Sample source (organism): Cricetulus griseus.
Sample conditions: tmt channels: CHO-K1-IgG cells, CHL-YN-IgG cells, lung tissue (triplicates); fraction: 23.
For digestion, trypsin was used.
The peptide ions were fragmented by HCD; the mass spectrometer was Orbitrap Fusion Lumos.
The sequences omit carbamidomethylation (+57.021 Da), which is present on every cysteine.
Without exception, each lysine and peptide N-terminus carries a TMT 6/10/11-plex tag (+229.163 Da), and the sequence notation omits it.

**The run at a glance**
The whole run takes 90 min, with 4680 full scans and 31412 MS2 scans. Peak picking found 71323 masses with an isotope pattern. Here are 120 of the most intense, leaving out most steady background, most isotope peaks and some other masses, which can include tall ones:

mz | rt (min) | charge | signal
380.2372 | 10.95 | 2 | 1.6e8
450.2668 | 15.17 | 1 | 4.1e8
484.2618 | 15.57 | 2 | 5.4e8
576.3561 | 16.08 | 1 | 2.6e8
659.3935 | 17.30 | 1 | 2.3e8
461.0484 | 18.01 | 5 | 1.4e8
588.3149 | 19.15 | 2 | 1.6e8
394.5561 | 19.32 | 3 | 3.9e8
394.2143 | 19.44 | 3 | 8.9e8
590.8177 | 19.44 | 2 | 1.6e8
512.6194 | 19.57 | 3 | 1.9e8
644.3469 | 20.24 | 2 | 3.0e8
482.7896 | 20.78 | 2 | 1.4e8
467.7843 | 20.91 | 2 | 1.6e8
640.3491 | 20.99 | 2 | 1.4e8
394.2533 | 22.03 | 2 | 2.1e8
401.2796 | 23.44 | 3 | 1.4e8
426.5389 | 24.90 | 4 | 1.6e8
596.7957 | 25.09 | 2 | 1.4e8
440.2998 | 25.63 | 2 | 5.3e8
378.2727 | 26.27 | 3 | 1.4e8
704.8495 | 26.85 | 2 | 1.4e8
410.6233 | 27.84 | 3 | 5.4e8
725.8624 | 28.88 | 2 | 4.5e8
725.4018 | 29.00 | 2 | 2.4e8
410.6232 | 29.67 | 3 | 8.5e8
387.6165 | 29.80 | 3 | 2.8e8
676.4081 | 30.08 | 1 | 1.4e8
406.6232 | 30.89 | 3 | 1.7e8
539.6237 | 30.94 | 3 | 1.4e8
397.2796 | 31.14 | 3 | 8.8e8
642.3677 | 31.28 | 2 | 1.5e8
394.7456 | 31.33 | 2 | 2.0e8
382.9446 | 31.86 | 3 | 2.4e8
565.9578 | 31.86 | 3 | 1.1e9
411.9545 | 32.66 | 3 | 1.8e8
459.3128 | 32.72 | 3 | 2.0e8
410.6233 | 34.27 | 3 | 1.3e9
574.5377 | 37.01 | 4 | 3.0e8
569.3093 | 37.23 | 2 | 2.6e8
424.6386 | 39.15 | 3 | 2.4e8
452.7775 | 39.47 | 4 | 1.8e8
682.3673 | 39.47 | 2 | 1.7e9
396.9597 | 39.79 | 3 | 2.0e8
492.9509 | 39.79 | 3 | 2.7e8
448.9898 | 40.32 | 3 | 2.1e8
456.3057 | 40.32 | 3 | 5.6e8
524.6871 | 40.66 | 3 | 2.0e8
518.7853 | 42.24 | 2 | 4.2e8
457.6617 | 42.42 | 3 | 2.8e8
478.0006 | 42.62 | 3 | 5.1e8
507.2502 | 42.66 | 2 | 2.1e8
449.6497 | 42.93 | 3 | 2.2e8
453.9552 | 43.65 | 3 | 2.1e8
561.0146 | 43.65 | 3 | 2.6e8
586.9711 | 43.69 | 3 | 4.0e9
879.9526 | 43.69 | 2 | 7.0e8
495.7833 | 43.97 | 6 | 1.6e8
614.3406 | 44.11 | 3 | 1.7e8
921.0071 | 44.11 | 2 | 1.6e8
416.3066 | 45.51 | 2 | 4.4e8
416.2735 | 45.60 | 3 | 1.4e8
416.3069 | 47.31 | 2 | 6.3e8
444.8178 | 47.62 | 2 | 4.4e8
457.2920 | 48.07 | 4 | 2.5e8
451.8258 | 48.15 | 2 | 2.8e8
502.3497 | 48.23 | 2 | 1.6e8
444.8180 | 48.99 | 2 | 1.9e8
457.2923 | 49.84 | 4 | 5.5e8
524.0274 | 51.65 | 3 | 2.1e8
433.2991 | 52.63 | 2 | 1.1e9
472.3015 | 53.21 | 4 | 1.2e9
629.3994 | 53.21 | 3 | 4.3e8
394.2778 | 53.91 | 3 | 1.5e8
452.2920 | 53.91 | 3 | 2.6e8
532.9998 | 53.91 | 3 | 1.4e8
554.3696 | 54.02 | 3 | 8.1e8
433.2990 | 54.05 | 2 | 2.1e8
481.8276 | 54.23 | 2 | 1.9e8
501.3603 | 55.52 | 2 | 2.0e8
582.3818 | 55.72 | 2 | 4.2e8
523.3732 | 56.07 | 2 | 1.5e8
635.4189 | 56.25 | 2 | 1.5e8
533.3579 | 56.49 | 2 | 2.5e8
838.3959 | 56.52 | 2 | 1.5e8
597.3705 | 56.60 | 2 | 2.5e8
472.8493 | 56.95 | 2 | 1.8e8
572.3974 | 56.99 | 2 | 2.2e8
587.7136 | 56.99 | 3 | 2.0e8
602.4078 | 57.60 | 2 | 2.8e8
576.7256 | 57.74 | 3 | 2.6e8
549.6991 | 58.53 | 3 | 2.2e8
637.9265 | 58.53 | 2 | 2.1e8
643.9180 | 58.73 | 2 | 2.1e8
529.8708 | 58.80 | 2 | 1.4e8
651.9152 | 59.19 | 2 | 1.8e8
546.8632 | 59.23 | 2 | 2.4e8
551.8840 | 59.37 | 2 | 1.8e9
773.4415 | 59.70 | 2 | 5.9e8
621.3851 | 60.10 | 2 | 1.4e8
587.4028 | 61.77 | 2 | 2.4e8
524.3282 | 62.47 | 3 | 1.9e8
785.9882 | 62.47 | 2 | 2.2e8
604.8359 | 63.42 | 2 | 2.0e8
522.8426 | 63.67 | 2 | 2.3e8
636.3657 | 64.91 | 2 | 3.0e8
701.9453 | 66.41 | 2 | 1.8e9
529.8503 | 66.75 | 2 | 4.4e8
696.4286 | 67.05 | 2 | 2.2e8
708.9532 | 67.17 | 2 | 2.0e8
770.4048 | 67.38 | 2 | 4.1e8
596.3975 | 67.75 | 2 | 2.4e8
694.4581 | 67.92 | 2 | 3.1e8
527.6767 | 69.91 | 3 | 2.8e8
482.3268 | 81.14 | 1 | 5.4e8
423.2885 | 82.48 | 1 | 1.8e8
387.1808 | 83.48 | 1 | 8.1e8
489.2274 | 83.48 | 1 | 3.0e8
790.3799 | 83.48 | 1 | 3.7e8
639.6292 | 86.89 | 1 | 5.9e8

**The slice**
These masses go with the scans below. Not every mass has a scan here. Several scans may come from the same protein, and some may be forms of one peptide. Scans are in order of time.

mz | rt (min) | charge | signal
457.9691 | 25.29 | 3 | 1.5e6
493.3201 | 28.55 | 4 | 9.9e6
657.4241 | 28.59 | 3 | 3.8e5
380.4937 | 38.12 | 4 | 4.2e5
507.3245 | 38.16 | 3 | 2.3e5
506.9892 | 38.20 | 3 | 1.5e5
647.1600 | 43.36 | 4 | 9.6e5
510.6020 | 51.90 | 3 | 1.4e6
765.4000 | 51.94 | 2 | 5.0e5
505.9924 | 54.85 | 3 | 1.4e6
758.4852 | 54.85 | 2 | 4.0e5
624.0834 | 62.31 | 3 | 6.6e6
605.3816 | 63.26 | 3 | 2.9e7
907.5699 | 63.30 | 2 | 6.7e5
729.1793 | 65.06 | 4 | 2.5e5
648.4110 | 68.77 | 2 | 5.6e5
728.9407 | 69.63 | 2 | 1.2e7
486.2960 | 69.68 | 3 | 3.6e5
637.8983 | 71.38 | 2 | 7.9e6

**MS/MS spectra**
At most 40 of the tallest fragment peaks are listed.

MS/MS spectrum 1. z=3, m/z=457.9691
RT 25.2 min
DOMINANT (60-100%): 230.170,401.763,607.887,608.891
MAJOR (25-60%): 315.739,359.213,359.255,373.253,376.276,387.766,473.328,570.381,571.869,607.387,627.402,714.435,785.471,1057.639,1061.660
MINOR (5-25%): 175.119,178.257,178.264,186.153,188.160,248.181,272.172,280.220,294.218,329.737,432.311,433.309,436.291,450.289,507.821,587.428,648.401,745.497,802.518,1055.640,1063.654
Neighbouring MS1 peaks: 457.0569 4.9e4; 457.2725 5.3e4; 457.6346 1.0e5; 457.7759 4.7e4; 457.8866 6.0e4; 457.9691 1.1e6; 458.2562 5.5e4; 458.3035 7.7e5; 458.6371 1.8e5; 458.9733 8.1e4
Annotated peaks:
y1 376.276
y2 473.328
y3 570.381
y4 627.402
y5 714.435
y6 785.471
b1 587.428
b1^2 294.218
b2^2 329.737
b3 745.497
b3^2 373.253
b4 802.518
b4^2 401.763
b5^2 450.289
tag ion 230.170
Rank 1: KASGPPK (confidence 99%)
Protein: Cysteine-rich protein 1 (H671_5g13726, A0A061I022)

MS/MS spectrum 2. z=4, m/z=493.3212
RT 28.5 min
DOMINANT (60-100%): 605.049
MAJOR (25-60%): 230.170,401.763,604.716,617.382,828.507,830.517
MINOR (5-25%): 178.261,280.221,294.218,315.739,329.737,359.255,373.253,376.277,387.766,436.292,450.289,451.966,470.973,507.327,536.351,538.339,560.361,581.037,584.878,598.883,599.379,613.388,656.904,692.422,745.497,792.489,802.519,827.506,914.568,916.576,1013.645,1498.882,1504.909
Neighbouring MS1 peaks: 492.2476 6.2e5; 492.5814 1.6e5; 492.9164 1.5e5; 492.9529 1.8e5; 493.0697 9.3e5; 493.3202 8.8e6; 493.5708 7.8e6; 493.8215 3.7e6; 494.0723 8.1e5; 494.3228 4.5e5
Relative to scan 1, this peptide measures about 598.37 Da heavier. Recurring here: that scan's b1^2, b2^2, b3, b3^2, b4, b4^2, b5^2 and y1.
Annotated peaks:
y1 376.277
y3 560.361
y4 617.382
y6^2 536.351
y7^2 584.878
y8^2 613.388
y9^2 656.904
y10^2 692.422
b1^2 294.218
b2^2 329.737
b3 745.497
b3^2 373.253
b4 802.519
b4^2 401.763
b5^2 450.289
b7^3 451.966
b8^3 470.973
tag ion 230.170
Rank 1: KASGPPKGPSK (confidence 99%)
Protein: Cysteine-rich protein 1 (H671_5g13726, A0A061I022)

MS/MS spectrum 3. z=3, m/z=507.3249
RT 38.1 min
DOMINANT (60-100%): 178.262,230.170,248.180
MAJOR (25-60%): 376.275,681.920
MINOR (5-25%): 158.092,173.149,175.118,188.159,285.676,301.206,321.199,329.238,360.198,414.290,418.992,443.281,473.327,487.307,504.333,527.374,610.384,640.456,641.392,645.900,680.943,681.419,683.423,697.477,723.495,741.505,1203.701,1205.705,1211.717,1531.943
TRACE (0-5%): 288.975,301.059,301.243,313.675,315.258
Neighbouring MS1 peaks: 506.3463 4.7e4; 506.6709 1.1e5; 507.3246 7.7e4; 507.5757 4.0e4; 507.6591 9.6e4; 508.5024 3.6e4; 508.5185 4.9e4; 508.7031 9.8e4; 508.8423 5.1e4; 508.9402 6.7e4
Annotated peaks:
y1 376.275
y2 504.333
y3 641.392
y3^2 321.199
b1 301.206
b2 414.290
b3 527.374
b4 640.456
b5 741.505
y2-NH3 487.307
b5-H2O 723.495
tag ion 230.170
Rank 1: ALLLTHHQK as its M+1 isotope (confidence 99%)
Protein: Zinc finger protein (H671_3g9203, A0A061IGE3)

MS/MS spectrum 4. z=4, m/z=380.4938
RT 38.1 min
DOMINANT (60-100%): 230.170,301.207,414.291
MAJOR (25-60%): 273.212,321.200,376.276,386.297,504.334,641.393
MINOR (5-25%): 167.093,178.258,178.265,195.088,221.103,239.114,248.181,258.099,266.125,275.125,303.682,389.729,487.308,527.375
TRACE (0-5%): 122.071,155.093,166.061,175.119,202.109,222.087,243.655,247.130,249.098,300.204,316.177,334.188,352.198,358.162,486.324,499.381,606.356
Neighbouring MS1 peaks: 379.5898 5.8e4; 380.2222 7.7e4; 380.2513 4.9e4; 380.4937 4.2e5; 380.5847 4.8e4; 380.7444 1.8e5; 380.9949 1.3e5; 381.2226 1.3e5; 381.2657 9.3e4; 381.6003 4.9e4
Annotated peaks:
y1 376.276
y2 504.334
y3 641.393
y3^2 321.200
y4^2 389.729
b1 301.207
b2 414.291
b3 527.375
y2-H2O 486.324
y2-NH3 487.308
a1 273.212
a2 386.297
a3 499.381
TH-H2O internal 221.103
TH internal 239.114
HH-CO internal 247.130
HQ internal 266.125
HH internal 275.125
LTH-H2O internal 334.188
LTH internal 352.198
tag ion 230.170
Rank 1: ALLLTHHQK (confidence 99%)
Protein: Zinc finger protein (H671_3g9203, A0A061IGE3)

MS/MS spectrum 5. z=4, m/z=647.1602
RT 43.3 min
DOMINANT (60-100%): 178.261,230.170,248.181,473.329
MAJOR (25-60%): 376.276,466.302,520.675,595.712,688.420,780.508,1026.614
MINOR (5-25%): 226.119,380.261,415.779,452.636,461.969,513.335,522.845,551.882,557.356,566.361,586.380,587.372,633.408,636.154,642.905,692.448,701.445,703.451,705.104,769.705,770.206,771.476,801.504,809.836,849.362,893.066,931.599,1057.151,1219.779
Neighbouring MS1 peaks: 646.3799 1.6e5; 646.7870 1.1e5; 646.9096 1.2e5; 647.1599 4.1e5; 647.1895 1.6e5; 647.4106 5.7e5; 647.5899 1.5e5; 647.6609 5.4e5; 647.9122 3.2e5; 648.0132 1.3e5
Annotated peaks:
y1 376.276
y2 473.329
y3 587.372
y4 688.420
y5 801.504
y7 1026.614
y10^2 771.476
b3^2 380.261
b4^2 415.779
b5 931.599
b5^2 466.302
b6^2 522.845
b7^2 566.361
b9^2 780.508
b9^3 520.675
b11^2 893.066
b11^3 595.712
b12^3 633.408
b14^2 1057.151
b14^3 705.104
b7-H2O^2 557.356
precursor-NH3^4 642.905
PQ internal 226.119
tag ion 230.170
Rank 1: KATATISAKPQITNPK (confidence 99%)
Protein: WW domain-binding protein 11 (Wbp11, A0A061HVU3)

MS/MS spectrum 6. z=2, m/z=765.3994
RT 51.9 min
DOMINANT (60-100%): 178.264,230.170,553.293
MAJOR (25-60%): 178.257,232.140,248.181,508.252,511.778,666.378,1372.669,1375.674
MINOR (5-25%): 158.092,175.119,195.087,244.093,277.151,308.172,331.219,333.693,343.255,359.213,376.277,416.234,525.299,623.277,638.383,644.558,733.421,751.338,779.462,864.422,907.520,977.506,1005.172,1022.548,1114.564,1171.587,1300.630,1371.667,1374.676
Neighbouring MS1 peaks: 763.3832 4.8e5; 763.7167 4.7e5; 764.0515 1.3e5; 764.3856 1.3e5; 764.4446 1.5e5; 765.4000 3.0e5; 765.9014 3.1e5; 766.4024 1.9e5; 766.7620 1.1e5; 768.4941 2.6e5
Annotated peaks:
y1 175.119
y2 232.140
y4 508.252
y5 623.277
y6 751.338
y7 864.422
y8 977.506
y9 1114.564
y10 1171.587
b1 359.213
b2 416.234
b3 553.293
b4 666.378
b5 779.462
b6 907.520
b7 1022.548
b7^2 511.778
y1-NH3 158.092
a1 331.219
a3 525.299
a4 638.383
GH internal 195.087
QD internal 244.093
GHI internal 308.172
tag ion 230.170
Rank 1: EGHILQDFEGR (confidence 99%)
Protein: Transforming growth factor, beta receptor associated protein 1 (Tgfbrap1, A0A8C2LAI4)

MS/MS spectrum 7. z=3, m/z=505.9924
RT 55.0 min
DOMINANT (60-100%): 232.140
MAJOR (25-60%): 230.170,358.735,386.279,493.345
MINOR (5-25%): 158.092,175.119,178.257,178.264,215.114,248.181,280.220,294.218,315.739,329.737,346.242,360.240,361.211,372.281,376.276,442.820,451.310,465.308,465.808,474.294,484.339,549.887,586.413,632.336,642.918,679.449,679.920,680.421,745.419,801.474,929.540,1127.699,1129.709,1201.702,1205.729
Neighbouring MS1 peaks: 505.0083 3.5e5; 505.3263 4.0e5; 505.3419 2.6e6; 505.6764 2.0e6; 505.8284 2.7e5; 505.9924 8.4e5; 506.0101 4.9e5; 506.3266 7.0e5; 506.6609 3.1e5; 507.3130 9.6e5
Annotated peaks:
y1 175.119
y2 232.140
y6 632.336
y7 745.419
y9 929.540
b1^2 294.218
b2^2 329.737
b3^2 386.279
b4^2 442.820
b5^2 493.345
b6^2 549.887
b8^2 642.918
y1-NH3 158.092
y2-NH3 215.114
b5-H2O^2 484.339
tag ion 230.170
Rank 1: KALLTLADGR (confidence 99%)
Protein: Annexin (Anxa3, A0A9J7HBC4)

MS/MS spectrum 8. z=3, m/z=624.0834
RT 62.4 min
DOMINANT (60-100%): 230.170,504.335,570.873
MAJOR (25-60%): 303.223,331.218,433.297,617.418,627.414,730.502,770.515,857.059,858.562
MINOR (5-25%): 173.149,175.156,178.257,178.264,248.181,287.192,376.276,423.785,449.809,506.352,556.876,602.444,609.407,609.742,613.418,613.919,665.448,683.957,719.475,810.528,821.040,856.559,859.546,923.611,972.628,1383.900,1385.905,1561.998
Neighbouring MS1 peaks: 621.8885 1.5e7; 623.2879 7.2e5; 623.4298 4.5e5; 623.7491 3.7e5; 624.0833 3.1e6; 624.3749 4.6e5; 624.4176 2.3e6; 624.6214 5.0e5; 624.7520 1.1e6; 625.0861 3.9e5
Annotated peaks:
y1 376.276
y2 433.297
y3 504.335
y4 617.418
y5 730.502
y6 859.546
y7 972.628
y8^2 665.448
y10^2 770.515
b1 331.218
b4^2 449.809
b5^2 506.352
b6^2 570.873
b7^2 627.414
b8^2 683.957
b9^2 719.475
a1 303.223
PIKLE internal 810.528
PIKLEL internal 923.611
tag ion 230.170
Rank 1: TPIKLELIAGK (confidence 99%)
Protein: CDGSH iron sulfur domain 3 (Cisd3, G3H5V7)

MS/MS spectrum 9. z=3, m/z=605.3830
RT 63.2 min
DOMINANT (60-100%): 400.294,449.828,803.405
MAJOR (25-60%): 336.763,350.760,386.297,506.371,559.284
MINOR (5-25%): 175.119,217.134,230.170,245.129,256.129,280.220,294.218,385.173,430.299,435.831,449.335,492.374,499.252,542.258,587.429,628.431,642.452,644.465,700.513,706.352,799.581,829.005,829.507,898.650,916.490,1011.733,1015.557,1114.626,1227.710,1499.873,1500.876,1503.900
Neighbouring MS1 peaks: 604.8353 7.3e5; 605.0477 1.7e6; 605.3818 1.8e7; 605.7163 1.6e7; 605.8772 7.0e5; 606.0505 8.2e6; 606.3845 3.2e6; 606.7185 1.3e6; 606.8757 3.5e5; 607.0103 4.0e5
Annotated peaks:
y1 175.119
y5 559.284
y6 706.352
y7 803.405
y8 916.490
y9 1015.557
y10 1114.626
y11 1227.710
b1 587.429
b1^2 294.218
b2 700.513
b2^2 350.760
b3 799.581
b3^2 400.294
b4 898.650
b4^2 449.828
b5 1011.733
b5^2 506.371
b7^2 628.431
y5-NH3 542.258
PF-CO internal 217.134
PF internal 245.129
PGT internal 256.129
PGTE internal 385.173
tag ion 230.170
Rank 1: KLVVLPFPGTER (confidence 99%)
Protein: Fetuin-B-like protein (H671_4g12666, A0A061I2I4)

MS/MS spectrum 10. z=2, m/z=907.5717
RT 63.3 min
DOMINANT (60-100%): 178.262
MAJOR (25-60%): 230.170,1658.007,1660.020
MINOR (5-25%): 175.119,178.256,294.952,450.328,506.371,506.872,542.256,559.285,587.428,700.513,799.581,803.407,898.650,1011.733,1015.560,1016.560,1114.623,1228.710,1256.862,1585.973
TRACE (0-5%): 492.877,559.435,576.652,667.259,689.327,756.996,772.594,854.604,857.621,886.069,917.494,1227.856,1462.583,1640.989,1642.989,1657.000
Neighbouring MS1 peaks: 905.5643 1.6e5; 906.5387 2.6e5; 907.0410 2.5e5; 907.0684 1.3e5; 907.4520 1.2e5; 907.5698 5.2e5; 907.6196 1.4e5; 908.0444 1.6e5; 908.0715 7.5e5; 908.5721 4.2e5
The same neutral mass as scan 9, in a different charge state and at about the same time. Shared peaks include scan 9's b3, b4, b5, y1, y5, y7, y9 and y10.
Annotated peaks:
y1 175.119
y5 559.285
y7 803.407
y9 1015.560
y10 1114.623
b1 587.428
b2 700.513
b3 799.581
b4 898.650
b5 1011.733
y5-NH3 542.256
y6-NH3 689.327
a1 559.435
tag ion 230.170
y9 iso1 1016.560
Rank 1: KLVVLPFPGTER (confidence 99%)
Protein: Fetuin-B-like protein (H671_4g12666, A0A061I2I4)

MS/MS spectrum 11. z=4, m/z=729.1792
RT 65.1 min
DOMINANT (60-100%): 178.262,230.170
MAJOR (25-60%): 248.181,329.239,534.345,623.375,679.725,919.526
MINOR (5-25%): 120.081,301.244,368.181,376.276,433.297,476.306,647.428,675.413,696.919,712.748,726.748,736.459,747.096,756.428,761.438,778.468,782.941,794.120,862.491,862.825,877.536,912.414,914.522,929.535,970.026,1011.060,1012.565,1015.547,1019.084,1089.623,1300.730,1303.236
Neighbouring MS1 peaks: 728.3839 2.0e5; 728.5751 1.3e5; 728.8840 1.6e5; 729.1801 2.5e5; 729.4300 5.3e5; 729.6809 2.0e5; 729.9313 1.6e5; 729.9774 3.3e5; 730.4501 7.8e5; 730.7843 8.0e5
Annotated peaks:
y1 376.276
y2 433.297
y3 534.345
y4 647.428
y5 778.468
y6 877.536
y8^2 675.413
y10^2 761.438
y14^2 1089.623
y14^3 726.748
y17^3 862.491
b1 329.239
b2 476.306
b3 623.375
b4 736.459
b8^2 696.919
b10^2 782.941
b12^2 1019.084
b12^3 679.725
b13^3 712.748
b14^3 756.428
b15^3 794.120
a1 301.244
F immonium 120.081
tag ion 230.170
y17^3 iso1 862.825
Rank 1: VFFLPSKDGDKDVMITGK (confidence 99%)
Protein: Plexin-B2 (Plxnb2, A0A8C2MRK5)

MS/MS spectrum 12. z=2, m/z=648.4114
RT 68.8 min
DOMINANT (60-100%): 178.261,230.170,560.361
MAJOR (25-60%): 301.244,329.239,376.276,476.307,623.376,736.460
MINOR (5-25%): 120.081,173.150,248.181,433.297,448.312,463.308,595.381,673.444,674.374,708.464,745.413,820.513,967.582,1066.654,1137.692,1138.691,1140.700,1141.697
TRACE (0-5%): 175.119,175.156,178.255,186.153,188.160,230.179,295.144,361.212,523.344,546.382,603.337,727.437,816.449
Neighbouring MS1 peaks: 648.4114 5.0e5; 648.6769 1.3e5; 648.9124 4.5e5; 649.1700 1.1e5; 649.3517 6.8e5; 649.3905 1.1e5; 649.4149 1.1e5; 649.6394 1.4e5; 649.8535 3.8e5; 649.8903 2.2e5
Relative to scan 11, this peptide measures about 1617.88 Da lighter. Recurring here: that scan's b1, b2, b3, b4 and y1.
Annotated peaks:
y1 376.276
y2 463.308
y3 560.361
y4 673.444
y5 820.513
y6 967.582
b1 329.239
b2 476.307
b3 623.376
b4 736.460
a1 301.244
a2 448.312
a3 595.381
a4 708.464
FF internal 295.144
F immonium 120.081
tag ion 230.170
Rank 1: VFFLPSK (confidence 99%)
Protein: Plexin-B2 (Plxnb2, A0A8C2MRK5)

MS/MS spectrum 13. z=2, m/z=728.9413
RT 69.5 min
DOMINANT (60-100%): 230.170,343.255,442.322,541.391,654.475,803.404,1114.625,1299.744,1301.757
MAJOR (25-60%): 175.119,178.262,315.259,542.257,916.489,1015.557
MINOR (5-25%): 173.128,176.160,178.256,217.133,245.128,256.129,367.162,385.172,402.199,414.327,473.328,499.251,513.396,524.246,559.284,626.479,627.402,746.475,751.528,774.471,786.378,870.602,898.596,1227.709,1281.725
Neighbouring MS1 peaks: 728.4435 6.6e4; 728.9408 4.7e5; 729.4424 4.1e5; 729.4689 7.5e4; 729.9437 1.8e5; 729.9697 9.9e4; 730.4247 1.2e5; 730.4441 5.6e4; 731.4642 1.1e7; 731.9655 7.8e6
Compared with scan 9, this peptide measures about 357.26 Da lighter. The peaks in common include scan 9's y1, y5, y7, y8, y9 and y10. Shifted by that mass: scan 9's b2 to 343.255 (b1 here), b3 to 442.322 (b2 here), b4 to 541.391 (b3 here), b5 to 654.475 (b4 here).
Annotated peaks:
y1 175.119
y5 559.284
y7 803.404
y8 916.489
y9 1015.557
y10 1114.625
b1 343.255
b2 442.322
b3 541.391
b4 654.475
b5 751.528
b6 898.596
y5-NH3 542.257
y7-NH3 786.378
a1 315.259
a2 414.327
a3 513.396
a4 626.479
a6 870.602
PF-CO internal 217.133
PF internal 245.128
PGT internal 256.129
PGTE internal 385.172
tag ion 230.170
Rank 1: LVVLPFPGTER (confidence 99%)
Protein: Fetuin-B-like protein (H671_4g12666, A0A061I2I4)

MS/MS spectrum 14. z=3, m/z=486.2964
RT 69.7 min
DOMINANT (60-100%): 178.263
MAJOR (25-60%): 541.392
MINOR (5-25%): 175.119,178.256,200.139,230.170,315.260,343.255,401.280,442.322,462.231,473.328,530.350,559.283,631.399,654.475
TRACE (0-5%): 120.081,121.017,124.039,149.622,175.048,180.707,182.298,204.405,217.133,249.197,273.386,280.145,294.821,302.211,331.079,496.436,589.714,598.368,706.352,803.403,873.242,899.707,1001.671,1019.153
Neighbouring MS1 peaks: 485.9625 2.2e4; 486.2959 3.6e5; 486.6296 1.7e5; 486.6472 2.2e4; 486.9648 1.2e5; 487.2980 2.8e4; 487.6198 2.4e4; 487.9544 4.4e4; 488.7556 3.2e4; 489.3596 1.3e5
Same neutral mass as scan 13, in a different charge state and at about the same time. Shared peaks include that scan's b1, b2, b3, b4, y1, y5 and y7.
Annotated peaks:
y1 175.119
y4 462.231
y5 559.283
y5^2 280.145
y6 706.352
y7 803.403
b1 343.255
b2 442.322
b3 541.392
b4 654.475
a1 315.260
F immonium 120.081
tag ion 230.170
Rank 1: LVVLPFPGTER (confidence 99%)
Protein: Fetuin-B-like protein (H671_4g12666, A0A061I2I4)

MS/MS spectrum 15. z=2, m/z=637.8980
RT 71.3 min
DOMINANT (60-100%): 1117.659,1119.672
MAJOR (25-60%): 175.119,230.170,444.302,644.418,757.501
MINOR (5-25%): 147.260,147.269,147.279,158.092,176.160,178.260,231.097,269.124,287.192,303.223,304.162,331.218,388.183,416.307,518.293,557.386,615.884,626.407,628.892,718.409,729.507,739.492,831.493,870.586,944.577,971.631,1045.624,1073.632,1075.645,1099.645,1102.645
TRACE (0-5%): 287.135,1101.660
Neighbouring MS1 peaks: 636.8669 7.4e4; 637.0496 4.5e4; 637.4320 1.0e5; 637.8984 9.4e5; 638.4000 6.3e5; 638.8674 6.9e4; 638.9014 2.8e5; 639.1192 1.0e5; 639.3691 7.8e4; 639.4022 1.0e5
Annotated peaks:
y1 175.119
y2 304.162
y4 518.293
y6 718.409
y7 831.493
y8 944.577
b1 331.218
b2 444.302
b3 557.386
b4 644.418
b5 757.501
b6 870.586
b7 971.631
y1-NH3 158.092
y2-NH3 287.135
y3-NH3 388.183
b4-H2O 626.407
b5-H2O 739.492
a1 303.223
a2 416.307
a5 729.507
precursor-H2O^2 628.892
TE internal 231.097
tag ion 230.170
Rank 1: TLISILTER (confidence 99%)
Protein: Annexin (Anxa3, A0A9J7HBC4)

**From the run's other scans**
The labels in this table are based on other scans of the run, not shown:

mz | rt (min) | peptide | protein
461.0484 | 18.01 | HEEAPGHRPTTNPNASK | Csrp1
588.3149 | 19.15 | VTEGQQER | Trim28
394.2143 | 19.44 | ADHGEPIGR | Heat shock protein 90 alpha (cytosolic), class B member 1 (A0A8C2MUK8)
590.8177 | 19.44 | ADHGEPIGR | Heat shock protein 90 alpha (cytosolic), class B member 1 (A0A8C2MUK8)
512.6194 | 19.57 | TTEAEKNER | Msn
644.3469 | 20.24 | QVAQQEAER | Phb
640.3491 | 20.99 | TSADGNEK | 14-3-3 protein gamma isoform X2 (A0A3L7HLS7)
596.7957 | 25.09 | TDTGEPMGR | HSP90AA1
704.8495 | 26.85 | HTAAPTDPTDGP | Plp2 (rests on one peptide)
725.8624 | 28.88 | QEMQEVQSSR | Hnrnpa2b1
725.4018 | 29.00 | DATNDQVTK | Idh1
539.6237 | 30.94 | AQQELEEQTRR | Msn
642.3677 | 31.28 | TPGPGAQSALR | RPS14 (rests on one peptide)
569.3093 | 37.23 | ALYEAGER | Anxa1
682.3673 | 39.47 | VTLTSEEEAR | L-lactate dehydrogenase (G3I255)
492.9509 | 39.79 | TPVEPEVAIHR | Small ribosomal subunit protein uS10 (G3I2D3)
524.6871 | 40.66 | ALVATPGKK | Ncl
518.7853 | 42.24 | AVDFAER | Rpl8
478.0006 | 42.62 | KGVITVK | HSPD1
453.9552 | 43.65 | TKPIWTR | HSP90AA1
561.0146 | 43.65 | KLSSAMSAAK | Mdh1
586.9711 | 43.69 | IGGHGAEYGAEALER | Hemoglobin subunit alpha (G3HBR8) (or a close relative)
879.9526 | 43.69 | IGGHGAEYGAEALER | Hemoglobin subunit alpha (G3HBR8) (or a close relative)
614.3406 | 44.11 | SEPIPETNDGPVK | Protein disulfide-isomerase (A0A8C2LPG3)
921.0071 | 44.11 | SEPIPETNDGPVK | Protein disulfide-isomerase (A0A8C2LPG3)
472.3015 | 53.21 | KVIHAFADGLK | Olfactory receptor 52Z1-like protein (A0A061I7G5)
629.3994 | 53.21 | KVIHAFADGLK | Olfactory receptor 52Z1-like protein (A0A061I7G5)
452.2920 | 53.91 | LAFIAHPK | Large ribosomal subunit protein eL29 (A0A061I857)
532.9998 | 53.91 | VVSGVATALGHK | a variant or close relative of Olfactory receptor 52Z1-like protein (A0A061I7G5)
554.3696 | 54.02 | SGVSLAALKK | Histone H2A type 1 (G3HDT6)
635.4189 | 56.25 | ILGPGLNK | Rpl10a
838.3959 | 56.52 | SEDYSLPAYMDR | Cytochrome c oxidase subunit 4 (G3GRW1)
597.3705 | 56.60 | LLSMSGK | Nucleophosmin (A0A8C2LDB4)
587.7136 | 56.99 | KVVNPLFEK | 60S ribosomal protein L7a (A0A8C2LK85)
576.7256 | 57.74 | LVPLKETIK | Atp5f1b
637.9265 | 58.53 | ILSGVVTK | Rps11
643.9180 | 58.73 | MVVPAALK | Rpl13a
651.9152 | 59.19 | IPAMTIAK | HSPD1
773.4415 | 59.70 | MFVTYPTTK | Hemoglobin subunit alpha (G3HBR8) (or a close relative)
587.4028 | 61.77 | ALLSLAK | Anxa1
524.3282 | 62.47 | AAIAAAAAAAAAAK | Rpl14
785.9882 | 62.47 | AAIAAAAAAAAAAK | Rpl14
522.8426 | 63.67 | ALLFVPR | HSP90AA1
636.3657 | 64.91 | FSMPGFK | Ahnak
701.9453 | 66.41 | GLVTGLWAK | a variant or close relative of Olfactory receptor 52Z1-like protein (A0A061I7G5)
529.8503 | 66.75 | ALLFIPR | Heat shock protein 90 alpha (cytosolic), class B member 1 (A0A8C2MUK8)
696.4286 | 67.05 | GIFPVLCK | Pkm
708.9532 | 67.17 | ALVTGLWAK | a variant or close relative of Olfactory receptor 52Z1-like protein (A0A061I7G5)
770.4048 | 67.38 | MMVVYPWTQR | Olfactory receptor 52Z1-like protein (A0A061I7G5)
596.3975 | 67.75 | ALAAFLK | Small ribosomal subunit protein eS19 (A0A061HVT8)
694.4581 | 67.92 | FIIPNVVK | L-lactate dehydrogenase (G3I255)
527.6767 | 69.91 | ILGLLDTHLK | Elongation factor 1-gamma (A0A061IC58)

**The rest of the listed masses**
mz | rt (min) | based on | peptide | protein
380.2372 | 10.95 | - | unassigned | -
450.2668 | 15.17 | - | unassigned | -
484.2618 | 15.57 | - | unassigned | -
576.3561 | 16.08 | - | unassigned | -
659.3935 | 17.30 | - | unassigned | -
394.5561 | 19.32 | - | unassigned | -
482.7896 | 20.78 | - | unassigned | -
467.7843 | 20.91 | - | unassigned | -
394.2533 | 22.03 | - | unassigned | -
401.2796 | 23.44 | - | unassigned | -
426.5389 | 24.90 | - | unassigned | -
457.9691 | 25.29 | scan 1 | KASGPPK | Cysteine-rich protein 1 (A0A061I022)
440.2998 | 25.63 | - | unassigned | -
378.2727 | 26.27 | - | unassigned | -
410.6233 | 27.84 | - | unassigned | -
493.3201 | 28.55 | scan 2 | KASGPPKGPSK | Cysteine-rich protein 1 (A0A061I022)
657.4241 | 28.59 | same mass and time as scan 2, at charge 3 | KASGPPKGPSK | Cysteine-rich protein 1 (A0A061I022)
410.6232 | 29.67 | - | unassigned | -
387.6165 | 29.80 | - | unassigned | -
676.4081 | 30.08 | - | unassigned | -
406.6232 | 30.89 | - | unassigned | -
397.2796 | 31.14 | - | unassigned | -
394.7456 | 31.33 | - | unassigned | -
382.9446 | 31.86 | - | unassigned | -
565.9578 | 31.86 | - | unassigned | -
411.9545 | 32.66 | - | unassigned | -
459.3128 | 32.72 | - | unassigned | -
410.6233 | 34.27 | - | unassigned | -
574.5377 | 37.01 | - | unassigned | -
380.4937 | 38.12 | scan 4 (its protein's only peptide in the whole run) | ALLLTHHQK | Zinc finger protein (A0A061IGE3) (rests on one peptide)
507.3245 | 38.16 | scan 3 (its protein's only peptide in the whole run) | ALLLTHHQK as its M+1 isotope | Zinc finger protein (A0A061IGE3) (rests on one peptide)
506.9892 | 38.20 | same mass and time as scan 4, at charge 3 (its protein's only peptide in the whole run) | ALLLTHHQK | Zinc finger protein (A0A061IGE3) (rests on one peptide)
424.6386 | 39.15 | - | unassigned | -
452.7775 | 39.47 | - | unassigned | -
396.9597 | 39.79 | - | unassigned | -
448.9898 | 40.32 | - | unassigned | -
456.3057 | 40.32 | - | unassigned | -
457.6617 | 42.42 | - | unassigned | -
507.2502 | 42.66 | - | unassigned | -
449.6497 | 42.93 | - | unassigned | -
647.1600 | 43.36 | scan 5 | KATATISAKPQITNPK | Wbp11
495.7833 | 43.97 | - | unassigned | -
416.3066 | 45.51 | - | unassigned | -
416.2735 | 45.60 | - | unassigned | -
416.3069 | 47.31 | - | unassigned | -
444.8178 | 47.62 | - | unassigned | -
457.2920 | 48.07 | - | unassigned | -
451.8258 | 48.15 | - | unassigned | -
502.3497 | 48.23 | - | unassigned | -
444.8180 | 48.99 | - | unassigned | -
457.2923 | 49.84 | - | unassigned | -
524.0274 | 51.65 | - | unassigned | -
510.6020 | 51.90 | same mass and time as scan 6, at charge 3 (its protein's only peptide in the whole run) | EGHILQDFEGR | Tgfbrap1 (rests on one peptide)
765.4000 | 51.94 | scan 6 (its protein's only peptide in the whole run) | EGHILQDFEGR | Tgfbrap1 (rests on one peptide)
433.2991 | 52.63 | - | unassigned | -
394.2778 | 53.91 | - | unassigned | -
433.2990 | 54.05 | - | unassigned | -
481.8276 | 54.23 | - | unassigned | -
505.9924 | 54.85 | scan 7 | KALLTLADGR | Anxa3
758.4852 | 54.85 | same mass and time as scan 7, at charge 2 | KALLTLADGR | Anxa3
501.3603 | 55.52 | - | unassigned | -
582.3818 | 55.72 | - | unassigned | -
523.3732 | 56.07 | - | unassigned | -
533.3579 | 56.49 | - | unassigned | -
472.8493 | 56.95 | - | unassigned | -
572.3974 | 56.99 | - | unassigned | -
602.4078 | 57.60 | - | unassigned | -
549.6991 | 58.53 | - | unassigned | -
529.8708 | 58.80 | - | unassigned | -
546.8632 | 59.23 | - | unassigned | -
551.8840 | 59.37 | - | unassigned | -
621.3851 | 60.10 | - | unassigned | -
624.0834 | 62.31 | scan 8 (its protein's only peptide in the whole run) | TPIKLELIAGK | Cisd3 (rests on one peptide)
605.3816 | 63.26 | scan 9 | KLVVLPFPGTER | Fetuin-B-like protein (A0A061I2I4)
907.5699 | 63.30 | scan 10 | KLVVLPFPGTER | Fetuin-B-like protein (A0A061I2I4)
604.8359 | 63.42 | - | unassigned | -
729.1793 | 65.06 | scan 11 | VFFLPSKDGDKDVMITGK | Plxnb2
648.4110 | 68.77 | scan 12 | VFFLPSK | Plxnb2
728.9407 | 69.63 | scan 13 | LVVLPFPGTER | Fetuin-B-like protein (A0A061I2I4)
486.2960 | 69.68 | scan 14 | LVVLPFPGTER | Fetuin-B-like protein (A0A061I2I4)
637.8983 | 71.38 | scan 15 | TLISILTER | Anxa3
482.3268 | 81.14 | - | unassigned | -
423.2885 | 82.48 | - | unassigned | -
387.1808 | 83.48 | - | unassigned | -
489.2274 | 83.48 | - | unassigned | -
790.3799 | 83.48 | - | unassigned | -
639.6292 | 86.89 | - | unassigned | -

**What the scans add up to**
- Scans 1 and 2: 2 peptides of Cysteine-rich protein 1 (H671_5g13726, A0A061I022). These scans cover residues 106-116 of its 291 residues.
- Scans 7 and 15: 2 peptides of Annexin (Anxa3, A0A9J7HBC4). These scans cover residues 163-171 and 277-286 of its 446 residues.
- Scans 9, 10, 13 and 14: 2 peptides of Fetuin-B-like protein (H671_4g12666, A0A061I2I4). These scans cover residues 390-401 of its 420 residues.
- Scans 11 and 12: 2 peptides of Plexin-B2 (Plxnb2, A0A8C2MRK5). These scans cover residues 1287-1304 of its 1841 residues.